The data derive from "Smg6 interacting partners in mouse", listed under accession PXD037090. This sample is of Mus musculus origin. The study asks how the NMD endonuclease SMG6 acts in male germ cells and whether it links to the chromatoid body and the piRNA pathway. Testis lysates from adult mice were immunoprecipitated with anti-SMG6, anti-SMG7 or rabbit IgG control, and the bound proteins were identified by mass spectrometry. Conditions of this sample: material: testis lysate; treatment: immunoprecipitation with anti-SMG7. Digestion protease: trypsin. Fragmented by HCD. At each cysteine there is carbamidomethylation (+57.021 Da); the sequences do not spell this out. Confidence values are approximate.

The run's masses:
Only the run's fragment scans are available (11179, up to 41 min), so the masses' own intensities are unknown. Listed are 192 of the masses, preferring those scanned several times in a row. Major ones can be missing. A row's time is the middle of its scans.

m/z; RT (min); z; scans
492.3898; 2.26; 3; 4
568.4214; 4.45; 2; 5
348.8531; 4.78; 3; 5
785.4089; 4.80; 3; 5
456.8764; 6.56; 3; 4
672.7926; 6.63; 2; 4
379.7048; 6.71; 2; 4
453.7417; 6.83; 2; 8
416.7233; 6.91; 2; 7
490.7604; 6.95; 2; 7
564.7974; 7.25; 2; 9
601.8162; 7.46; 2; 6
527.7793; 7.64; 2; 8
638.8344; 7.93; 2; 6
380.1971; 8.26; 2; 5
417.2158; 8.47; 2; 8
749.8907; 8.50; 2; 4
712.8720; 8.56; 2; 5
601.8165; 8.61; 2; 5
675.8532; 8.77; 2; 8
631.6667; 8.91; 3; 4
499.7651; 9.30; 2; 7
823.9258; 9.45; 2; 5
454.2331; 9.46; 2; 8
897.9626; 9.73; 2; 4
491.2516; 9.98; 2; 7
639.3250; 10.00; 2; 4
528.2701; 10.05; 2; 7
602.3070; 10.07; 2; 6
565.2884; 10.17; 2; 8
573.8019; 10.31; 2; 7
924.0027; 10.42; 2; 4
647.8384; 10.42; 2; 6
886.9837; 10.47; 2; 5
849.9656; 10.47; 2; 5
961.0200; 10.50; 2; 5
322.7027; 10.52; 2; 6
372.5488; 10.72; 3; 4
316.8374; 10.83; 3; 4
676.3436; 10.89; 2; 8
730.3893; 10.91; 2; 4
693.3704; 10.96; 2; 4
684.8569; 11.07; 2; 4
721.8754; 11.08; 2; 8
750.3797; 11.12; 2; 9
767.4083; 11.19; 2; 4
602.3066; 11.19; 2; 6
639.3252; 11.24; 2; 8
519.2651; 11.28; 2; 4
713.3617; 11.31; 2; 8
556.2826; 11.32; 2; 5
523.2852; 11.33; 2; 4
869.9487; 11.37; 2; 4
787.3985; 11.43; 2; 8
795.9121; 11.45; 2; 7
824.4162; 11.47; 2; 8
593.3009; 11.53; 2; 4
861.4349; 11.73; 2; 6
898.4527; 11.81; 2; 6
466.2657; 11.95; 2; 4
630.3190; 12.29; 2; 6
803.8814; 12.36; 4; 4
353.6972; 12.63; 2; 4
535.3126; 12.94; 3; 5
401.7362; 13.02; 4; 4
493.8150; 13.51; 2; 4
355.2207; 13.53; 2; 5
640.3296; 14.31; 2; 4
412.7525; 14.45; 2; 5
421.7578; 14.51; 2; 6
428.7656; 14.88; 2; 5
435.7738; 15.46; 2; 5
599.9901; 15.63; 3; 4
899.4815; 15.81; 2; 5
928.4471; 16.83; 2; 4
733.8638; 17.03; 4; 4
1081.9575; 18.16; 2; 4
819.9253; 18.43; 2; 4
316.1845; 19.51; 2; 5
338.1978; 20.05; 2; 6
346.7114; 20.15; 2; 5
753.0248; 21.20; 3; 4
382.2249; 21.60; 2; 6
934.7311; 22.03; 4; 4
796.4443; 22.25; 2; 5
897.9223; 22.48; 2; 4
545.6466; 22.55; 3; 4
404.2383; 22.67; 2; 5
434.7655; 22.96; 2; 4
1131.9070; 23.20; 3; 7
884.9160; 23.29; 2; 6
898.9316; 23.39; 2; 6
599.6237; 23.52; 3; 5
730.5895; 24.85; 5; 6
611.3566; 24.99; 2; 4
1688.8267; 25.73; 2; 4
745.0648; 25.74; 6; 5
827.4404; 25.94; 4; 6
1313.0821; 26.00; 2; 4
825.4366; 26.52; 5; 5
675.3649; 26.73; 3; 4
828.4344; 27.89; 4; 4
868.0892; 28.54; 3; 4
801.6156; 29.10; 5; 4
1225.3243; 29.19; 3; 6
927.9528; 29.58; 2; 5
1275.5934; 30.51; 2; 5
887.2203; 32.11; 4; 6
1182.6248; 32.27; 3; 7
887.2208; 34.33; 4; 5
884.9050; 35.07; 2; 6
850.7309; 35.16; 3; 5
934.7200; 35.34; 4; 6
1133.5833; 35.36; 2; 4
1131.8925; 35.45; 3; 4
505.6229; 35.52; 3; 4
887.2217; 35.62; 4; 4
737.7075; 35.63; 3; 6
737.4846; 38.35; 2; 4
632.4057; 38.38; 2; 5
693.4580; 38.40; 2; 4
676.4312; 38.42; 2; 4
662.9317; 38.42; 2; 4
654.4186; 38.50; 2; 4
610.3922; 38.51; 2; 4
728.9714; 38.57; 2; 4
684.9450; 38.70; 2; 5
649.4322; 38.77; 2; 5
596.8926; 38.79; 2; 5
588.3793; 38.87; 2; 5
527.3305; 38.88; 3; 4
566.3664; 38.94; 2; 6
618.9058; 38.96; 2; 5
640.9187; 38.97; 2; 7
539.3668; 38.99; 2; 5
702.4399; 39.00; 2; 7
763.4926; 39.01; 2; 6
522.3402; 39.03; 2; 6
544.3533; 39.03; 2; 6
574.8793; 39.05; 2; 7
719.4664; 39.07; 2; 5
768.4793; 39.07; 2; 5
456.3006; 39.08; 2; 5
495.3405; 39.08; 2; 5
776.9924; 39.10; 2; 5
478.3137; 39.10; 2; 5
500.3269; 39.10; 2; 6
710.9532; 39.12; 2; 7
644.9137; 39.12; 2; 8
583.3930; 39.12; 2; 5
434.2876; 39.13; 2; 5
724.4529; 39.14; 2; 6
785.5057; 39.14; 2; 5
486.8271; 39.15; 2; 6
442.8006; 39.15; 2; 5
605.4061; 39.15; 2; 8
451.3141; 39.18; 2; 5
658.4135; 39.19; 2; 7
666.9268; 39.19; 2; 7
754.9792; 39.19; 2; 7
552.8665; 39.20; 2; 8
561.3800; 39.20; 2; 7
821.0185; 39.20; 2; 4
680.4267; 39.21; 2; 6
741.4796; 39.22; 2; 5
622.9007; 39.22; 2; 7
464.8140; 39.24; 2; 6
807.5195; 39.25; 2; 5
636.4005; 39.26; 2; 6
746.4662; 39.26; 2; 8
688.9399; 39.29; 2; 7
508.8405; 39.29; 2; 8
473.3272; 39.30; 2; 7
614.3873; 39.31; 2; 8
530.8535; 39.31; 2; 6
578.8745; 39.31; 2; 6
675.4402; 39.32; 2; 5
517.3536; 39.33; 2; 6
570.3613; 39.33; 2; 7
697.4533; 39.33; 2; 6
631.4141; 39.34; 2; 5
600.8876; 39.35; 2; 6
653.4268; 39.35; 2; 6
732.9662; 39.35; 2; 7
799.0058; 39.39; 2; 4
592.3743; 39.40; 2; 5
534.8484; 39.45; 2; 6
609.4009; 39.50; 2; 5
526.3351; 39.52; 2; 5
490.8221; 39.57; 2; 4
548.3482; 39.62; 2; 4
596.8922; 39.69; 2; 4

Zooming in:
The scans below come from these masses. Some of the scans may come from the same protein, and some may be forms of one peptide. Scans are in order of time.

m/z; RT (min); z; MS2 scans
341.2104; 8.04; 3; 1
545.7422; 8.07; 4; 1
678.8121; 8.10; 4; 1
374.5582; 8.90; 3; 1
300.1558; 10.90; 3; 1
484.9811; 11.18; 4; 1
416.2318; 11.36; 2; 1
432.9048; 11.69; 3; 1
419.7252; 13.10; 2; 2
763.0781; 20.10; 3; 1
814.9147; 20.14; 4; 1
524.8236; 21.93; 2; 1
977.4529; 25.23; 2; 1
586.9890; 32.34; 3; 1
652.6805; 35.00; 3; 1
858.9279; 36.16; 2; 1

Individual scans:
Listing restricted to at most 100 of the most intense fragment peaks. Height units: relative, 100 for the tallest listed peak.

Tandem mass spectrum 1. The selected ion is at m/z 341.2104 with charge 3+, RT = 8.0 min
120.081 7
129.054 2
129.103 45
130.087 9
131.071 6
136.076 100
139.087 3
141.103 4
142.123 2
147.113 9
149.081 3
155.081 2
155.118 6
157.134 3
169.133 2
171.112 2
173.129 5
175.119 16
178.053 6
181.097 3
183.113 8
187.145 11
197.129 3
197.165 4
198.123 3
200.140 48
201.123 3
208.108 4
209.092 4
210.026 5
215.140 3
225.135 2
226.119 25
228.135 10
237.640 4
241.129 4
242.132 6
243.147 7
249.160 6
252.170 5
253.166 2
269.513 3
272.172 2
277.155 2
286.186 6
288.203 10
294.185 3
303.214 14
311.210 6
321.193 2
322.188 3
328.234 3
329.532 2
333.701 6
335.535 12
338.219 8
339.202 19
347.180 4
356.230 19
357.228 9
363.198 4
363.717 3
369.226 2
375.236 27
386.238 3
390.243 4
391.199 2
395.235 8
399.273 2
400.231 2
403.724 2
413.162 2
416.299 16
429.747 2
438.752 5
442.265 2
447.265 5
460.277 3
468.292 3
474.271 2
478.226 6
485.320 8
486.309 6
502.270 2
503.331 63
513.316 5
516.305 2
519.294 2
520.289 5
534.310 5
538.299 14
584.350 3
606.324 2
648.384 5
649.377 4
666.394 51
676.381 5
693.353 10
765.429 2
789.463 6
Peaks accounted for:
* 147.113 = y1
* 303.214 = y2
* 416.299 = y3
* 503.331 = y4
* 252.170 = y4^2
* 666.394 = y5
* 333.701 = y5^2
* 390.243 = y6^2
* 447.265 = y7^2
* 243.147 = b2
* 356.230 = b3
* 519.294 = b4
* 606.324 = b5
* 129.103 = y1-H2O
* 130.087 = y1-NH3
* 286.186 = y2-NH3
* 399.273 = y3-NH3
* 200.140 = y3-NH3^2
* 485.320 = y4-H2O
* 486.309 = y4-NH3
* 648.384 = y5-H2O
* 438.752 = y7-NH3^2
* 225.135 = b2-H2O
* 226.119 = b2-NH3
* 338.219 = b3-H2O
* 339.202 = b3-NH3
* 502.270 = b4-NH3
* 429.747 = b7-NH3^2
* 328.234 = a3
* 335.535 = prec-NH3^3
* 173.129 = internal SI-CO
* 183.113 = internal SI-H2O
* 201.123 = internal SI
* 228.135 = internal NI
* 249.160 = internal IY-CO
* 277.155 = internal IY
* 357.228 = internal SIR
* 391.199 = internal NIY
* 520.289 = internal YSIR
* 136.076 = Y immonium
Peptide matches:
#1 KNIYSIRK [confident, 99%]
Source protein: Immunoglobulin G-binding protein A (spa, P38507, Staphylococcus aureus), a common contaminant

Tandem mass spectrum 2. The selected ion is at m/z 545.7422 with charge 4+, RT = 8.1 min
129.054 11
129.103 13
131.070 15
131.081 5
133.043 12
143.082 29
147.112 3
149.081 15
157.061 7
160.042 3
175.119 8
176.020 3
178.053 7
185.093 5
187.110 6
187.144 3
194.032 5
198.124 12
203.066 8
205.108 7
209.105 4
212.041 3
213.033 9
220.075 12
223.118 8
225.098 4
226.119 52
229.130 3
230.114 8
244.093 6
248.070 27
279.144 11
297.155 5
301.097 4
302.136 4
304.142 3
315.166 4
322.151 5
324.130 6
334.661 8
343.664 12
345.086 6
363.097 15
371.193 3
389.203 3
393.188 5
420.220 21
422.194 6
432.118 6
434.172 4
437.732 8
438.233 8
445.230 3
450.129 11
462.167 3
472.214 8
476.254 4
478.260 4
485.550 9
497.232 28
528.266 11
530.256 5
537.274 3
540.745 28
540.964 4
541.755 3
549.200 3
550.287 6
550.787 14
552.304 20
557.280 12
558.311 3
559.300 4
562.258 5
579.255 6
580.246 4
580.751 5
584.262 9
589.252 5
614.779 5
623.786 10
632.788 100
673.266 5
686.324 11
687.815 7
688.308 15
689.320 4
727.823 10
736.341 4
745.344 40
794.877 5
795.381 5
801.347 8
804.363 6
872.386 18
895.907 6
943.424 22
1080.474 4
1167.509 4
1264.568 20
Peaks accounted for:
* 175.119 = y1
* 420.220 = y4
* 557.280 = y5
* 279.144 = y5^2
* 686.324 = y6
* 343.664 = y6^2
* 801.347 = y7
* 872.386 = y8
* 943.424 = y9
* 472.214 = y9^2
* 1080.474 = y10
* 540.745 = y10^2
* 1167.509 = y11
* 584.262 = y11^2
* 1264.568 = y12
* 632.788 = y12^2
* 422.194 = y12^3
* 745.344 = y14^2
* 497.232 = y14^3
* 794.877 = y15^2
* 530.256 = y15^3
* 895.907 = y17^2
* 143.082 = b2
* 230.114 = b3
* 334.661 = y6-H2O^2
* 623.786 = y12-H2O^2
* 687.815 = y13-H2O^2
* 688.308 = y13-NH3^2
* 736.341 = y14-H2O^2
* 673.266 = b7-H2O
* 185.093 = internal PS
* 198.124 = internal PQ-CO
* 203.066 = internal SD
* 209.105 = internal HA
* 220.075 = internal SC-CO
* 225.098 = internal SH
* 226.119 = internal PQ
* 248.070 = internal SC
* 302.136 = internal SDV
* 304.142 = internal PSH-H2O
* 322.151 = internal PSH
* 324.130 = internal EHG
* 345.086 = internal CSD-H2O
* 363.097 = internal CSD
* 393.188 = internal PSHA
* 450.129 = internal SCSD
* 462.167 = internal CSDV
* 579.255 = internal PSHAAD
* 133.043 = C(cam) immonium
* 795.381 = y15^2 13C
Peptide matches:
#1 AASCSDVPQPSHAADEHGTSR [confident, 99%]
Source protein: E3 ubiquitin-protein ligase RNF19A (Rnf19a, P50636)

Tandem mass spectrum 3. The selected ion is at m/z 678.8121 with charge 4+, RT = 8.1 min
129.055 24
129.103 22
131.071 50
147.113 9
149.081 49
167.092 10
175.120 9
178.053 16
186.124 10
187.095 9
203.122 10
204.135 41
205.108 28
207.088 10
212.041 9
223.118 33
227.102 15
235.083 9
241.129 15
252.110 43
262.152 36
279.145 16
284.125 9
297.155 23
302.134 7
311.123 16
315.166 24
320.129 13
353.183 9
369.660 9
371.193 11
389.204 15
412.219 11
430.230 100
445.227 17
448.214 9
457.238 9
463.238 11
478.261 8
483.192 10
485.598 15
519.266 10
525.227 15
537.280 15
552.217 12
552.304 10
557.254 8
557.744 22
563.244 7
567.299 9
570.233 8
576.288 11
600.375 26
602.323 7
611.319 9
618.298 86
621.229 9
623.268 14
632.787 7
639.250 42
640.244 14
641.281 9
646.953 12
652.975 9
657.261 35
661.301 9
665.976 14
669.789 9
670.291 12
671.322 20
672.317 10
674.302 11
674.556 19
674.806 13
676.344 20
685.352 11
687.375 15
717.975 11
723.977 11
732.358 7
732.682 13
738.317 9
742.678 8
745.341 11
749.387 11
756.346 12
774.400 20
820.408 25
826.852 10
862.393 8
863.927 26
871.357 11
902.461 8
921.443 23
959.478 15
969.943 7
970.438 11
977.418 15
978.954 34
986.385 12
Peaks accounted for:
* 147.113 = y1
* 204.135 = y2
* 167.092 = y3^2
* 430.230 = y4
* 687.375 = y7
* 774.400 = y8
* 902.461 = y10
* 959.478 = y11
* 820.408 = y18^2
* 863.927 = y19^2
* 576.288 = y19^3
* 921.443 = y20^2
* 978.954 = y21^2
* 652.975 = y21^3
* 252.110 = b2
* 483.192 = b5
* 570.233 = b6
* 657.261 = b7
* 871.357 = b9
* 986.385 = b10
* 826.852 = b17^2
* 623.268 = b20^3
* 646.953 = b21^3
* 723.977 = b24^3
* 129.103 = y1-H2O
* 186.124 = y2-H2O
* 315.166 = y3-H2O
* 412.219 = y4-H2O
* 969.943 = y21-H2O^2
* 970.438 = y21-NH3^2
* 235.083 = b2-NH3
* 552.217 = b6-H2O
* 639.250 = b7-H2O
* 320.129 = b7-H2O^2
* 738.317 = b8-H2O
* 369.660 = b8-H2O^2
* 674.302 = prec-H2O^4
* 674.556 = prec-NH3^4
* 227.102 = internal PE
* 284.125 = internal PEG
* 302.134 = internal SVD
* 674.806 = prec-NH3^4 13C
Peptide matches:
#1 HNSGSSSVDDSGATRGHTGGASSGLPEGK [confident, 99%]
Source protein: E3 ubiquitin-protein ligase RNF19A (Rnf19a, P50636)

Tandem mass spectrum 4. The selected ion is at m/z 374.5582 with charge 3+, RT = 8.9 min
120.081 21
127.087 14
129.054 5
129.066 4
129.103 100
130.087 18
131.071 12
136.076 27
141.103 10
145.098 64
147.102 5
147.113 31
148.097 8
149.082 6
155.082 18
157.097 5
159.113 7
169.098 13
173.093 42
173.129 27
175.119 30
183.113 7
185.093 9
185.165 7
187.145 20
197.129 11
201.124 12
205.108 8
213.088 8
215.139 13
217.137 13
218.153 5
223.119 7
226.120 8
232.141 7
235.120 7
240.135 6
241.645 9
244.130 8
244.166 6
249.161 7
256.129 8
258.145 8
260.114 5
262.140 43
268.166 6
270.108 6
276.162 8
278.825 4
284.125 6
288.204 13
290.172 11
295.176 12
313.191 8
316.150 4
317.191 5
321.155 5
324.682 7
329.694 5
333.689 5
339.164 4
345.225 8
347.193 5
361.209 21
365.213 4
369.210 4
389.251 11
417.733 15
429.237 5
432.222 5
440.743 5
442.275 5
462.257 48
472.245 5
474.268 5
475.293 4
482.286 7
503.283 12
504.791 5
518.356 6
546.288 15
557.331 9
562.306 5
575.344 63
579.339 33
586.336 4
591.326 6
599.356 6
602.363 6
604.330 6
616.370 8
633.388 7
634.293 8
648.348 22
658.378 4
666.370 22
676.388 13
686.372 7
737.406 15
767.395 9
Peaks accounted for:
* 175.119 = y1
* 288.204 = y2
* 767.395 = y6
* 440.743 = y7^2
* 575.344 = b5
* 417.733 = b7^2
* 474.268 = b8^2
* 432.222 = y7-NH3^2
* 136.076 = Y immonium
Peptide matches:
#1 KILGYMQLR [tentative, 45%]
Source protein: NADH-ubiquinone oxidoreductase chain 1 (Mtnd1, P03888), if the peptide is right

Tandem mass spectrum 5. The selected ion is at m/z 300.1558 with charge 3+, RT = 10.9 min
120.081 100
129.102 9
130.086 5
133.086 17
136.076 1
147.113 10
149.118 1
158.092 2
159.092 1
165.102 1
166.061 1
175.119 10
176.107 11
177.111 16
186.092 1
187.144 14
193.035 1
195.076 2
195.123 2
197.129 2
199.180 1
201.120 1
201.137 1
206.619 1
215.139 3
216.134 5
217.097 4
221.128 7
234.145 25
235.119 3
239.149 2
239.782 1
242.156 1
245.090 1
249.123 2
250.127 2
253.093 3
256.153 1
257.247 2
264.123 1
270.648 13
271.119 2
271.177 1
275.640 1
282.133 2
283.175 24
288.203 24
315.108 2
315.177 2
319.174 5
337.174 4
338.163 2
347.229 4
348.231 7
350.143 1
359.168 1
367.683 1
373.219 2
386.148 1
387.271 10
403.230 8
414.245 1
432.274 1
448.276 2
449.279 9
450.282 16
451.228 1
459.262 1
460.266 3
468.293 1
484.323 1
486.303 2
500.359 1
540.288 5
Peaks accounted for:
* 175.119 = y1
* 288.203 = y2
* 403.230 = y3
* 540.288 = y4
* 270.648 = y4^2
* 319.174 = y5^2
* 359.168 = b3
* 158.092 = y1-NH3
* 271.177 = y2-NH3
* 367.683 = y6-NH3^2
* 245.090 = b2-NH3
* 350.143 = internal PHD
* 120.081 = F immonium
Peptide matches:
#1 FNPHDIR [confident, 99%]
Source protein: E3 ubiquitin-protein ligase RNF19A (Rnf19a, P50636)

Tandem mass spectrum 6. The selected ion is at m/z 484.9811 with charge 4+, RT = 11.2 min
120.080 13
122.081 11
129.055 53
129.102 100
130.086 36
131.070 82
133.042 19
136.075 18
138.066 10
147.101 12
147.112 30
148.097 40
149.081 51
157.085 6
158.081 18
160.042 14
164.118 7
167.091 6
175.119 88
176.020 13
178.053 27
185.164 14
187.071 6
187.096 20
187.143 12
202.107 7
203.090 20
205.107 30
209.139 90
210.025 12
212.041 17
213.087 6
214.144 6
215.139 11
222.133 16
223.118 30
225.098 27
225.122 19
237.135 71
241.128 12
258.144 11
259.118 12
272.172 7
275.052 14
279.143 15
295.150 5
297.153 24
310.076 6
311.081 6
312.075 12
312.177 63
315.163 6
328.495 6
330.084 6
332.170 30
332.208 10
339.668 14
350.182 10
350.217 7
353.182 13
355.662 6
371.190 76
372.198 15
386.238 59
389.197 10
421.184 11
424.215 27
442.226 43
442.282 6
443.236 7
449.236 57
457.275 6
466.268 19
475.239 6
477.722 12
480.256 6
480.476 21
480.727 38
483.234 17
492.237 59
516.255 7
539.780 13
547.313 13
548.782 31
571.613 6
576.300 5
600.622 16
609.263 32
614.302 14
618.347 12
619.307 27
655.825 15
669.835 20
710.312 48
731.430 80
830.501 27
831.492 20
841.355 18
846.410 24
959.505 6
Peaks accounted for:
* 175.119 = y1
* 312.177 = y2
* 449.236 = y3
* 225.122 = y3^2
* 609.263 = y4
* 710.312 = y5
* 355.662 = y5^2
* 841.355 = y6
* 421.184 = y6^2
* 477.722 = y7^2
* 571.613 = y13^3
* 600.622 = y14^3
* 225.098 = b2
* 492.237 = b8^2
* 328.495 = b8^3
* 548.782 = b9^2
* 614.302 = b10^2
* 295.150 = y2-NH3
* 483.234 = b8-H2O^2
* 539.780 = b9-H2O^2
* 655.825 = b11-H2O^2
* 480.476 = prec-H2O^4
* 480.727 = prec-NH3^4
* 516.255 = internal DRFP
* 120.080 = F immonium
* 133.042 = C(cam) immonium
Peptide matches:
#1 HSKDRFPDIMTCHHR [confident, 99%]
Source protein: E3 ubiquitin-protein ligase RNF19A (Rnf19a, P50636)

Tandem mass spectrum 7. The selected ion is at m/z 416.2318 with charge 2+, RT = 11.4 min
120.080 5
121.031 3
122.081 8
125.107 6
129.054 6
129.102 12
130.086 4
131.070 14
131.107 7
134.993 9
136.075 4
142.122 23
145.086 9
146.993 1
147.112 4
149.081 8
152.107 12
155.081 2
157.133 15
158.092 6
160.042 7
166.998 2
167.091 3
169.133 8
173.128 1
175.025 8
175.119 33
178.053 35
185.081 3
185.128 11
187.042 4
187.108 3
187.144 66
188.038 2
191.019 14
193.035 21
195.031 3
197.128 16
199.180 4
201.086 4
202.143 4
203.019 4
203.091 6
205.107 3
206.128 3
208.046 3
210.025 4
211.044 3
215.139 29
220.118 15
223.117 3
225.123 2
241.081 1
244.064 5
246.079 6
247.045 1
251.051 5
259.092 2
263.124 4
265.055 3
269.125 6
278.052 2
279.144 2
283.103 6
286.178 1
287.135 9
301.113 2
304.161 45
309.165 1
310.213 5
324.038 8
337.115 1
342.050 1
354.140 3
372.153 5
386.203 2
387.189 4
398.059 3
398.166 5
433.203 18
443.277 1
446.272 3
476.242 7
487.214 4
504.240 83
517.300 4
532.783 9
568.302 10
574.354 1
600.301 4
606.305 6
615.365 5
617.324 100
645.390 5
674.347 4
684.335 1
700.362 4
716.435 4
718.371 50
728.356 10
Peaks accounted for:
* 175.119 = y1
* 304.161 = y2
* 433.203 = y3
* 504.240 = y4
* 617.324 = y5
* 309.165 = y5^2
* 718.371 = y6
* 215.139 = b2
* 158.092 = y1-NH3
* 287.135 = y2-NH3
* 487.214 = y4-NH3
* 600.301 = y5-NH3
* 700.362 = y6-H2O
* 197.128 = b2-H2O
* 310.213 = b3-H2O
* 187.144 = a2
* 157.133 = internal IA-CO
* 185.128 = internal IA
* 201.086 = internal AE
* 241.081 = internal EE-H2O
* 259.092 = internal EE
* 286.178 = internal TIA
Peptide matches:
#1 LTIAEER [fairly confident, 95%]
Source protein: 40S ribosomal protein S4 (Rps4l, Q3V1Z5)

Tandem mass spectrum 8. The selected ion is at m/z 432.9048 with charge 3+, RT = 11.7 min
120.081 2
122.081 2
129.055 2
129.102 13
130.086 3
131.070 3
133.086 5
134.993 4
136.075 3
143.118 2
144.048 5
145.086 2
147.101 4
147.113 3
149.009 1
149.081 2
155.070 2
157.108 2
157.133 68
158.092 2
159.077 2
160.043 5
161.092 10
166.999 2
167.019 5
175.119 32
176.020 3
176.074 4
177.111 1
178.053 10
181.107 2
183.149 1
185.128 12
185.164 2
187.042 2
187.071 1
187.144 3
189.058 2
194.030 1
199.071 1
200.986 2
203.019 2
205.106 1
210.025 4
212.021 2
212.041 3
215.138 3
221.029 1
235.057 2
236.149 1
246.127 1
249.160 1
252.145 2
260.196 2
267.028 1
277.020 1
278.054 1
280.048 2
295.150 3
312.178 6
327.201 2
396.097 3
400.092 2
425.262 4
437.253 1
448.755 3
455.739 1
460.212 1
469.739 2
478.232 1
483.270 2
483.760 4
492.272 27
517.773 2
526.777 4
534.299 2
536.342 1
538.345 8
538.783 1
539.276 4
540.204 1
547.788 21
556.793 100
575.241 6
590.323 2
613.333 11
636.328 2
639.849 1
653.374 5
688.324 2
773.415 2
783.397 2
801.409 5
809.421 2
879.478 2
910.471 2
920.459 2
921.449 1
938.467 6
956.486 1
Peaks accounted for:
* 175.119 = y1
* 312.178 = y2
* 425.262 = y3
* 538.345 = y4
* 653.374 = y5
* 448.755 = y7^2
* 492.272 = y8^2
* 556.793 = y9^2
* 613.333 = y10^2
* 185.128 = b2
* 157.108 = y1-H2O
* 158.092 = y1-NH3
* 295.150 = y2-NH3
* 879.478 = y7-NH3
* 483.270 = y8-H2O^2
* 483.760 = y8-NH3^2
* 547.788 = y9-H2O^2
* 157.133 = a2
* 460.212 = internal ESSR
Peptide matches:
#1 AIESSRDLLHR [confident, 99%]
Source protein: Serine beta-lactamase-like protein LACTB, mitochondrial (Lactb, Q9EP89)

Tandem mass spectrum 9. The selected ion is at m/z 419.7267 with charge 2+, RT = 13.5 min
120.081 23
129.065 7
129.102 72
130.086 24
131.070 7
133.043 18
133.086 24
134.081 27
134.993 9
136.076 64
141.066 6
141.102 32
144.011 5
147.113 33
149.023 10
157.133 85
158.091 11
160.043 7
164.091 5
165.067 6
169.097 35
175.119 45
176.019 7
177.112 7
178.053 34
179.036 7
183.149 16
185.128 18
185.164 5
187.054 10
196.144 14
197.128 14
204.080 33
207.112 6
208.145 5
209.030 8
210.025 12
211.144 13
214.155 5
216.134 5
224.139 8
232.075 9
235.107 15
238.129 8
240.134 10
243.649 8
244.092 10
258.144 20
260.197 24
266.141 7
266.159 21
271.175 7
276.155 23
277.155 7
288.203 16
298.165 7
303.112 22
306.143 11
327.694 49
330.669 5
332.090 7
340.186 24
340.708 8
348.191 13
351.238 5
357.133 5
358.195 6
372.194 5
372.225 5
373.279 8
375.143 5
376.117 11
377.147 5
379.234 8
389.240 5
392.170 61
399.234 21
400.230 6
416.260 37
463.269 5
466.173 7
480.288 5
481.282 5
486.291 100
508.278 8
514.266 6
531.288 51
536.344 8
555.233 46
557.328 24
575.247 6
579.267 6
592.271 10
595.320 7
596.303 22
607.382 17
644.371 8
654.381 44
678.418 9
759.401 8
Peaks accounted for:
* 147.113 = y1
* 260.197 = y2
* 373.279 = y3
* 536.344 = y4
* 607.382 = y5
* 678.418 = y6
* 232.075 = b2
* 303.112 = b3
* 466.173 = b4
* 129.102 = y1-H2O
* 130.086 = y1-NH3
* 133.043 = a1
* 204.080 = a2
* 136.076 = Y immonium
Peptide matches:
#1 CAAYIIK [confident, 99%]
Source protein: E3 ubiquitin-protein ligase RNF19A (Rnf19a, P50636)

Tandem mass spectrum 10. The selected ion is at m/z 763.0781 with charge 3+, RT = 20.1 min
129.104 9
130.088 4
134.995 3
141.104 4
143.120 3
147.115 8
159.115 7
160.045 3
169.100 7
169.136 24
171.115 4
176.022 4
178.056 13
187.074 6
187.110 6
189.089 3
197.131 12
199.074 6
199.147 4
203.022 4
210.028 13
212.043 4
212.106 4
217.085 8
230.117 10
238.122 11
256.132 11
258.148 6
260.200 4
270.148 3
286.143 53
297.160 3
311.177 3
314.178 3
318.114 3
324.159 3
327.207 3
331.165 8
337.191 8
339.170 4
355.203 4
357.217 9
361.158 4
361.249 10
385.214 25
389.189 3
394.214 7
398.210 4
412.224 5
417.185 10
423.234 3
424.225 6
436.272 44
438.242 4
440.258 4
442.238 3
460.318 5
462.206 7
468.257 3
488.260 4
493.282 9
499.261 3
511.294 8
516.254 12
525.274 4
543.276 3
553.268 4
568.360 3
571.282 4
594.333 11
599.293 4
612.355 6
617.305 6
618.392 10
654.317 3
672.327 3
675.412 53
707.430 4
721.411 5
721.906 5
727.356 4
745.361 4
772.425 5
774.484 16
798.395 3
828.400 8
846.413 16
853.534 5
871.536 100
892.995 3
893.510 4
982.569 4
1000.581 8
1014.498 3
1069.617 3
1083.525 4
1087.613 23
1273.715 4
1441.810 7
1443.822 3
Peaks accounted for:
* 147.115 = y1
* 260.200 = y2
* 460.318 = y4
* 675.412 = y6
* 774.484 = y7
* 871.536 = y8
* 436.272 = y8^2
* 286.143 = b3
* 129.104 = y1-H2O
* 130.088 = y1-NH3
* 745.361 = b8-H2O
* 258.148 = a3
* 311.177 = internal PVN
* 412.224 = internal PVNT
* 499.261 = internal PVNTS
Peptide matches:
#1 EVGYSGIGLLLNEAPVNTSLIK [leaning, 70%]
Source protein: Neurobeachin like 1 (Nbeal1, E9PYP2), if the peptide is right

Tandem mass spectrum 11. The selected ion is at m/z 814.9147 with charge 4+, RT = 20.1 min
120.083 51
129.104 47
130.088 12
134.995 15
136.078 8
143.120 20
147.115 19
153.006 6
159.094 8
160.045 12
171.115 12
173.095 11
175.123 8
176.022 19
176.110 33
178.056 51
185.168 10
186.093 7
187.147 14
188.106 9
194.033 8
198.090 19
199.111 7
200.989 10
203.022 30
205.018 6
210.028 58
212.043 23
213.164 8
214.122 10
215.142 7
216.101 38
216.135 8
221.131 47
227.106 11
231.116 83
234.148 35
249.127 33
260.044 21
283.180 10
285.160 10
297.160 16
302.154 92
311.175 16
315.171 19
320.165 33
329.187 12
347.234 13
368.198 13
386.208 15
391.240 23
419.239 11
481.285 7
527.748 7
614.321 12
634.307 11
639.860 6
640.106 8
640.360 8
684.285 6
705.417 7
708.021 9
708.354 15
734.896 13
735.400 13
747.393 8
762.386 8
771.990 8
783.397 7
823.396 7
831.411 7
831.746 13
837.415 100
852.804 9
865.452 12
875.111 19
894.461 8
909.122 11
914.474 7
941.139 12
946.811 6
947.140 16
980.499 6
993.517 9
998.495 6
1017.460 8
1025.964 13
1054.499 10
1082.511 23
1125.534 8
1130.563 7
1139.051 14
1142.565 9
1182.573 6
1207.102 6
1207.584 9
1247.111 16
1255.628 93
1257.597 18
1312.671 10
Peaks accounted for:
* 147.115 = y1
* 234.148 = y2
* 347.234 = y3
* 705.417 = y7
* 865.452 = y8
* 993.517 = y9
* 1130.563 = y10
* 614.321 = y11^2
* 1142.565 = y20^2
* 1207.102 = y21^2
* 1255.628 = y22^2
* 837.415 = y22^3
* 875.111 = y23^3
* 946.811 = y25^3
* 249.127 = b2
* 320.165 = b3
* 419.239 = b4
* 129.104 = y1-H2O
* 130.088 = y1-NH3
* 216.135 = y2-H2O
* 1247.111 = y22-NH3^2
* 231.116 = b2-H2O
* 302.154 = b3-H2O
* 221.131 = a2
* 391.240 = a4
* 285.160 = internal AVN
* 297.160 = internal VNT-H2O
* 311.175 = internal NTL-H2O
* 315.171 = internal VNT
* 329.187 = internal NTL
* 386.208 = internal TAVN
* 120.083 = F immonium
* 947.140 = y25^3 13C
Peptide matches:
#1 FTAVNTLPEVENDRLENSPHQCSSALLSK [fairly confident, 90%]
Source protein: E3 ubiquitin-protein ligase RNF19A (Rnf19a, P50636)

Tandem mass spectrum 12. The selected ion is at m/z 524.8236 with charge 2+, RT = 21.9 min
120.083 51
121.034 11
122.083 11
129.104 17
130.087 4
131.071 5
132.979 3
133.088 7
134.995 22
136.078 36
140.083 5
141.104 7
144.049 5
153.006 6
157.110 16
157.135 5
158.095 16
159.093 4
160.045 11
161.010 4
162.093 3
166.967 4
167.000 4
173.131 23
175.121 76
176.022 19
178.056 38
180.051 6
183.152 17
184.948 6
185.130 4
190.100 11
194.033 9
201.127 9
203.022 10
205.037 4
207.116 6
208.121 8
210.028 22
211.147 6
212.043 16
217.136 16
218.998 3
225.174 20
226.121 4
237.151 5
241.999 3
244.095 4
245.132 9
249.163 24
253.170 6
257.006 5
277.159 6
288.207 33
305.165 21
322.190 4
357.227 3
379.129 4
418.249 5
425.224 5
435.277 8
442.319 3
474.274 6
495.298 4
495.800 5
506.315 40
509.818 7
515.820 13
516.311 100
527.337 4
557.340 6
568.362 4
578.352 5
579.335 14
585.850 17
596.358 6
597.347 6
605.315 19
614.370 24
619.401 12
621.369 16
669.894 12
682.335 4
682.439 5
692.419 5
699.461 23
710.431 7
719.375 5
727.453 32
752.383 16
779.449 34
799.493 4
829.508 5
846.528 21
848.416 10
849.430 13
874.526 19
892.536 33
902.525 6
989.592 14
Peaks accounted for:
* 175.121 = y1
* 322.190 = y2
* 435.277 = y3
* 579.335 = y5
* 692.419 = y6
* 779.449 = y7
* 892.536 = y8
* 357.227 = b3
* 527.337 = b5
* 614.370 = b6
* 727.453 = b7
* 874.526 = b8
* 157.110 = y1-H2O
* 158.095 = y1-NH3
* 305.165 = y2-NH3
* 418.249 = y3-NH3
* 253.170 = b2-NH3
* 596.358 = b6-H2O
* 597.347 = b6-NH3
* 710.431 = b7-NH3
* 699.461 = a7
* 846.528 = a8
* 515.820 = prec-H2O^2
* 516.311 = prec-NH3^2
* 120.083 = F immonium
Peptide matches:
#1 RISIGSLFR [fairly confident, 90%]
Source protein: E3 ubiquitin-protein ligase RNF19A (Rnf19a, P50636)

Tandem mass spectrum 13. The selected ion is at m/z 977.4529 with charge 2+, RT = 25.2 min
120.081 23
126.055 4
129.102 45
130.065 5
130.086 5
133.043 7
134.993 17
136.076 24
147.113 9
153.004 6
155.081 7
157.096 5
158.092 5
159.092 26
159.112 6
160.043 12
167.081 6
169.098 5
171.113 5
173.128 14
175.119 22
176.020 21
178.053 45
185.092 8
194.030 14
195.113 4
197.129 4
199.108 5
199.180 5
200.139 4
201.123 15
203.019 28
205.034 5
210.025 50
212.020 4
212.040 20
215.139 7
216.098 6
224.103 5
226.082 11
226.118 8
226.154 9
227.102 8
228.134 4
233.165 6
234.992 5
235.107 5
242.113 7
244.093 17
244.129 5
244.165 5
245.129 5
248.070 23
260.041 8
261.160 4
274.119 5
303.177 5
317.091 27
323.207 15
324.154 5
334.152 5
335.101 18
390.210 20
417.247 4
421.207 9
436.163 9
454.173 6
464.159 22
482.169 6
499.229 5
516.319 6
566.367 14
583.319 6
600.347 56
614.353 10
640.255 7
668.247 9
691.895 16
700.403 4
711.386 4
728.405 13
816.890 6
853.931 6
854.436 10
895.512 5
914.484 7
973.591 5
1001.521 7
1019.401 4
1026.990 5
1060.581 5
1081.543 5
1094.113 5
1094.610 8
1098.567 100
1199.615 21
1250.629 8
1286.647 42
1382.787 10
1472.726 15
Peaks accounted for:
* 175.119 = y1
* 303.177 = y2
* 390.210 = y3
* 600.347 = y5
* 728.405 = y6
* 914.484 = y7
* 1001.521 = y8
* 1098.567 = y9
* 1199.615 = y10
* 1286.647 = y11
* 1472.726 = y12
* 248.070 = b2
* 335.101 = b3
* 482.169 = b4
* 668.247 = b5
* 158.092 = y1-NH3
* 583.319 = y5-NH3
* 1081.543 = y9-NH3
* 317.091 = b3-H2O
* 464.159 = b4-H2O
* 454.173 = a4
* 640.255 = a5
* 157.096 = internal PS-CO
* 167.081 = internal PS-H2O
* 171.113 = internal TP-CO
* 173.128 = internal IS-CO
* 185.092 = internal PS
* 199.108 = internal TP
* 201.123 = internal IS
* 216.098 = internal SQ
* 226.118 = internal QP
* 235.107 = internal SF
* 274.119 = internal WS
* 334.152 = internal FW
* 499.229 = internal PSWQ
* 120.081 = F immonium
* 133.043 = C(cam) immonium
* 159.092 = W immonium
Peptide matches:
#1 SCSFWSTPSWQPISQR [confident, 99%]
Source protein: Membrane-spanning 4-domains, subfamily A, member 14 (Ms4a14, A0A087WSD2)

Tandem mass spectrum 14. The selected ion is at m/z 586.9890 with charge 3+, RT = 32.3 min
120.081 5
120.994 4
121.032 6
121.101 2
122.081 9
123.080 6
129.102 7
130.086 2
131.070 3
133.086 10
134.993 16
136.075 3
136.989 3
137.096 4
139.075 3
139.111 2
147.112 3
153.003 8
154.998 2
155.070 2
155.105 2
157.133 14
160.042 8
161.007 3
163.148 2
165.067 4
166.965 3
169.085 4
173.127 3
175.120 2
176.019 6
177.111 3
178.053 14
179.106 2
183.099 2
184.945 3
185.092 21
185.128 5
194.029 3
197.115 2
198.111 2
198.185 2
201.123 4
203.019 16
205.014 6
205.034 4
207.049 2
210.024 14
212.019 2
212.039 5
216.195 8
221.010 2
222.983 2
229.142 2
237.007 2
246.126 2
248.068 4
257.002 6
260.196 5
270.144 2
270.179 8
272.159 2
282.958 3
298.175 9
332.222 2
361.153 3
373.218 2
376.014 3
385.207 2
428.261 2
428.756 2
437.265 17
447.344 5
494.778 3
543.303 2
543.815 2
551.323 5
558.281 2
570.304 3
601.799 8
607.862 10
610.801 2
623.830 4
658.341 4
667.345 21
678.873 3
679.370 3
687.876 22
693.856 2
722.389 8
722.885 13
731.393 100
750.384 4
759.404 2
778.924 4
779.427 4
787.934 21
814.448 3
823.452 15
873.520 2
Peaks accounted for:
* 147.112 = y1
* 260.196 = y2
* 873.520 = y7
* 437.265 = y7^2
* 494.778 = y8^2
* 551.323 = y9^2
* 607.862 = y10^2
* 687.876 = y11^2
* 731.393 = y12^2
* 787.934 = y13^2
* 823.452 = y14^2
* 185.092 = b2
* 298.175 = b3
* 385.207 = b4
* 750.384 = b13^2
* 129.102 = y1-H2O
* 130.086 = y1-NH3
* 428.261 = y7-H2O^2
* 428.756 = y7-NH3^2
* 678.873 = y11-H2O^2
* 679.370 = y11-NH3^2
* 722.389 = y12-H2O^2
* 722.885 = y12-NH3^2
* 778.924 = y13-H2O^2
* 779.427 = y13-NH3^2
* 814.448 = y14-H2O^2
* 270.179 = a3
* 157.133 = internal AL-CO
* 173.127 = internal LS-CO
* 185.128 = internal AL
* 201.123 = internal LS
* 248.068 = internal SC
* 272.159 = internal ALS
* 361.153 = internal LSC
Peptide matches:
#1 (ac)-AALSCLLDSVRRDIK [confident, 99%]
Source protein: Outer dense fiber protein 1 (Odf1, Q61999)

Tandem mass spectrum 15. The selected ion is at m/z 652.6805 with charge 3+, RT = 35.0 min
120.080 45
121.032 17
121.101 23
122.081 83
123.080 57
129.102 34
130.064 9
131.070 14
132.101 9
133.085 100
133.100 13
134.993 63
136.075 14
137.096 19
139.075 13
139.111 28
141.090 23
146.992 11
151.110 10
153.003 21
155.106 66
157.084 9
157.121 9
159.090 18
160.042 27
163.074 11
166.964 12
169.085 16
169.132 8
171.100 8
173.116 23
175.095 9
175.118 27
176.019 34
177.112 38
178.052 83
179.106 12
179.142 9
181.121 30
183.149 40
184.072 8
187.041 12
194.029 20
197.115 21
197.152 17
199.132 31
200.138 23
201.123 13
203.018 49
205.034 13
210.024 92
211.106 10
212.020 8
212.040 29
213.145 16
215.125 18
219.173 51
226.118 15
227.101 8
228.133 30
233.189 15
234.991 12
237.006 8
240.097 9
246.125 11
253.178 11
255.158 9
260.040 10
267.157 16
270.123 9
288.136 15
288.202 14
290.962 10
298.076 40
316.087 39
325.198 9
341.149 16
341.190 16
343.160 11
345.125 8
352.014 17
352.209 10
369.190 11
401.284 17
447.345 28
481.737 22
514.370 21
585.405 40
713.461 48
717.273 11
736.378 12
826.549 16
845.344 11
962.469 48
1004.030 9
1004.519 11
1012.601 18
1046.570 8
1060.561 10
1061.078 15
Peaks accounted for:
* 175.118 = y1
* 288.202 = y2
* 401.284 = y3
* 514.370 = y4
* 585.405 = y5
* 713.461 = y6
* 826.549 = y7
* 228.133 = b2
* 343.160 = b3
* 845.344 = b8
* 211.106 = b2-NH3
* 200.138 = a2
Peptide matches:
#1 NLDPCSSAVDALQALLLR [fairly confident, 90%]
Source protein: Maestro heat-like repeat-containing protein family member 1 (Mroh1, E0CZ22)

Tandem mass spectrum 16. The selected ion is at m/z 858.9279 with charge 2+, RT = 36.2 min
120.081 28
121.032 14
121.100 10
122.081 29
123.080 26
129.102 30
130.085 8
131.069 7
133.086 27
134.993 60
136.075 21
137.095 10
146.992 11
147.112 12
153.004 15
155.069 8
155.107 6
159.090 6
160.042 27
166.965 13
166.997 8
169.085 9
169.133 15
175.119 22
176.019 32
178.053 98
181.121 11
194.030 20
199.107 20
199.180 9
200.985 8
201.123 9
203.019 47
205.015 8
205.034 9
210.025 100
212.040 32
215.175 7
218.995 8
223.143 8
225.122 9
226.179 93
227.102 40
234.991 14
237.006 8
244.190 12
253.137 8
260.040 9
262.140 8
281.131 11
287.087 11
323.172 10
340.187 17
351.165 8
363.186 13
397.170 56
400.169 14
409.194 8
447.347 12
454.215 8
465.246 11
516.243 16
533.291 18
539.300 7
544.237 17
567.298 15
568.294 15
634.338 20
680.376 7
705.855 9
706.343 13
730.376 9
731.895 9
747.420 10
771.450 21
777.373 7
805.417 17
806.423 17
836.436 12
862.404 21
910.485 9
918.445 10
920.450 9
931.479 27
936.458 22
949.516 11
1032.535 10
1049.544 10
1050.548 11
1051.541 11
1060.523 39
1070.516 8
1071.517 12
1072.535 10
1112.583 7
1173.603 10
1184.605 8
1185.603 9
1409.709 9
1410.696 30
Peaks accounted for:
* 175.119 = y1
* 771.450 = y6
* 931.479 = y7
* 1060.523 = y8
* 1173.603 = y9
* 225.122 = b2
* 397.170 = b4
* 544.237 = b5
* 516.243 = a5
* 120.081 = F immonium
Peptide matches:
#1 (pyro)-QIGDFIECPLCLLR [fairly confident, 90%]
Source protein: E3 ubiquitin-protein ligase RNF19A (Rnf19a, P50636)

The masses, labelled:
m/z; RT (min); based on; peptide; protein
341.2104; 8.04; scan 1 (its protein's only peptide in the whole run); KNIYSIRK; spa of Staphylococcus aureus, a contaminant (rests on one peptide)
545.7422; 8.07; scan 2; AASCSDVPQPSHAADEHGTSR; Rnf19a
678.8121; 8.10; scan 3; HNSGSSSVDDSGATRGHTGGASSGLPEGK; Rnf19a
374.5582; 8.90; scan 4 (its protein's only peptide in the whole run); KILGYMQLR (only a guess); Mtnd1, if the peptide is right (rests on one peptide)
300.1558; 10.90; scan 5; FNPHDIR; Rnf19a
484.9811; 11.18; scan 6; HSKDRFPDIMTCHHR; Rnf19a
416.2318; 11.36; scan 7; LTIAEER; Rps4l
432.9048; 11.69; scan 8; AIESSRDLLHR; Lactb
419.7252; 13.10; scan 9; CAAYIIK; Rnf19a
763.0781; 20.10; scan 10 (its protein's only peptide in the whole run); EVGYSGIGLLLNEAPVNTSLIK (uncertain); Nbeal1, if the peptide is right (rests on one peptide)
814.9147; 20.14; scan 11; FTAVNTLPEVENDRLENSPHQCSSALLSK; Rnf19a
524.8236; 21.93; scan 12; RISIGSLFR; Rnf19a
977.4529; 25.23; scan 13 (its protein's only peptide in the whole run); SCSFWSTPSWQPISQR; Ms4a14 (rests on one peptide)
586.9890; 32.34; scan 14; (ac)-AALSCLLDSVRRDIK; Odf1
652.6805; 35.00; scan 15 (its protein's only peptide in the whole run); NLDPCSSAVDALQALLLR; Mroh1 (rests on one peptide)
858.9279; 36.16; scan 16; (pyro)-QIGDFIECPLCLLR; Rnf19a

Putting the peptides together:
- Scans 2, 3, 5, 6, 9, 11, 12 and 16: 8 peptides of E3 ubiquitin-protein ligase RNF19A (Rnf19a, P50636). These scans cover residues 64-72, 125-153, 183-189, 304-310, 629-657 and 754-803 of its 840 residues.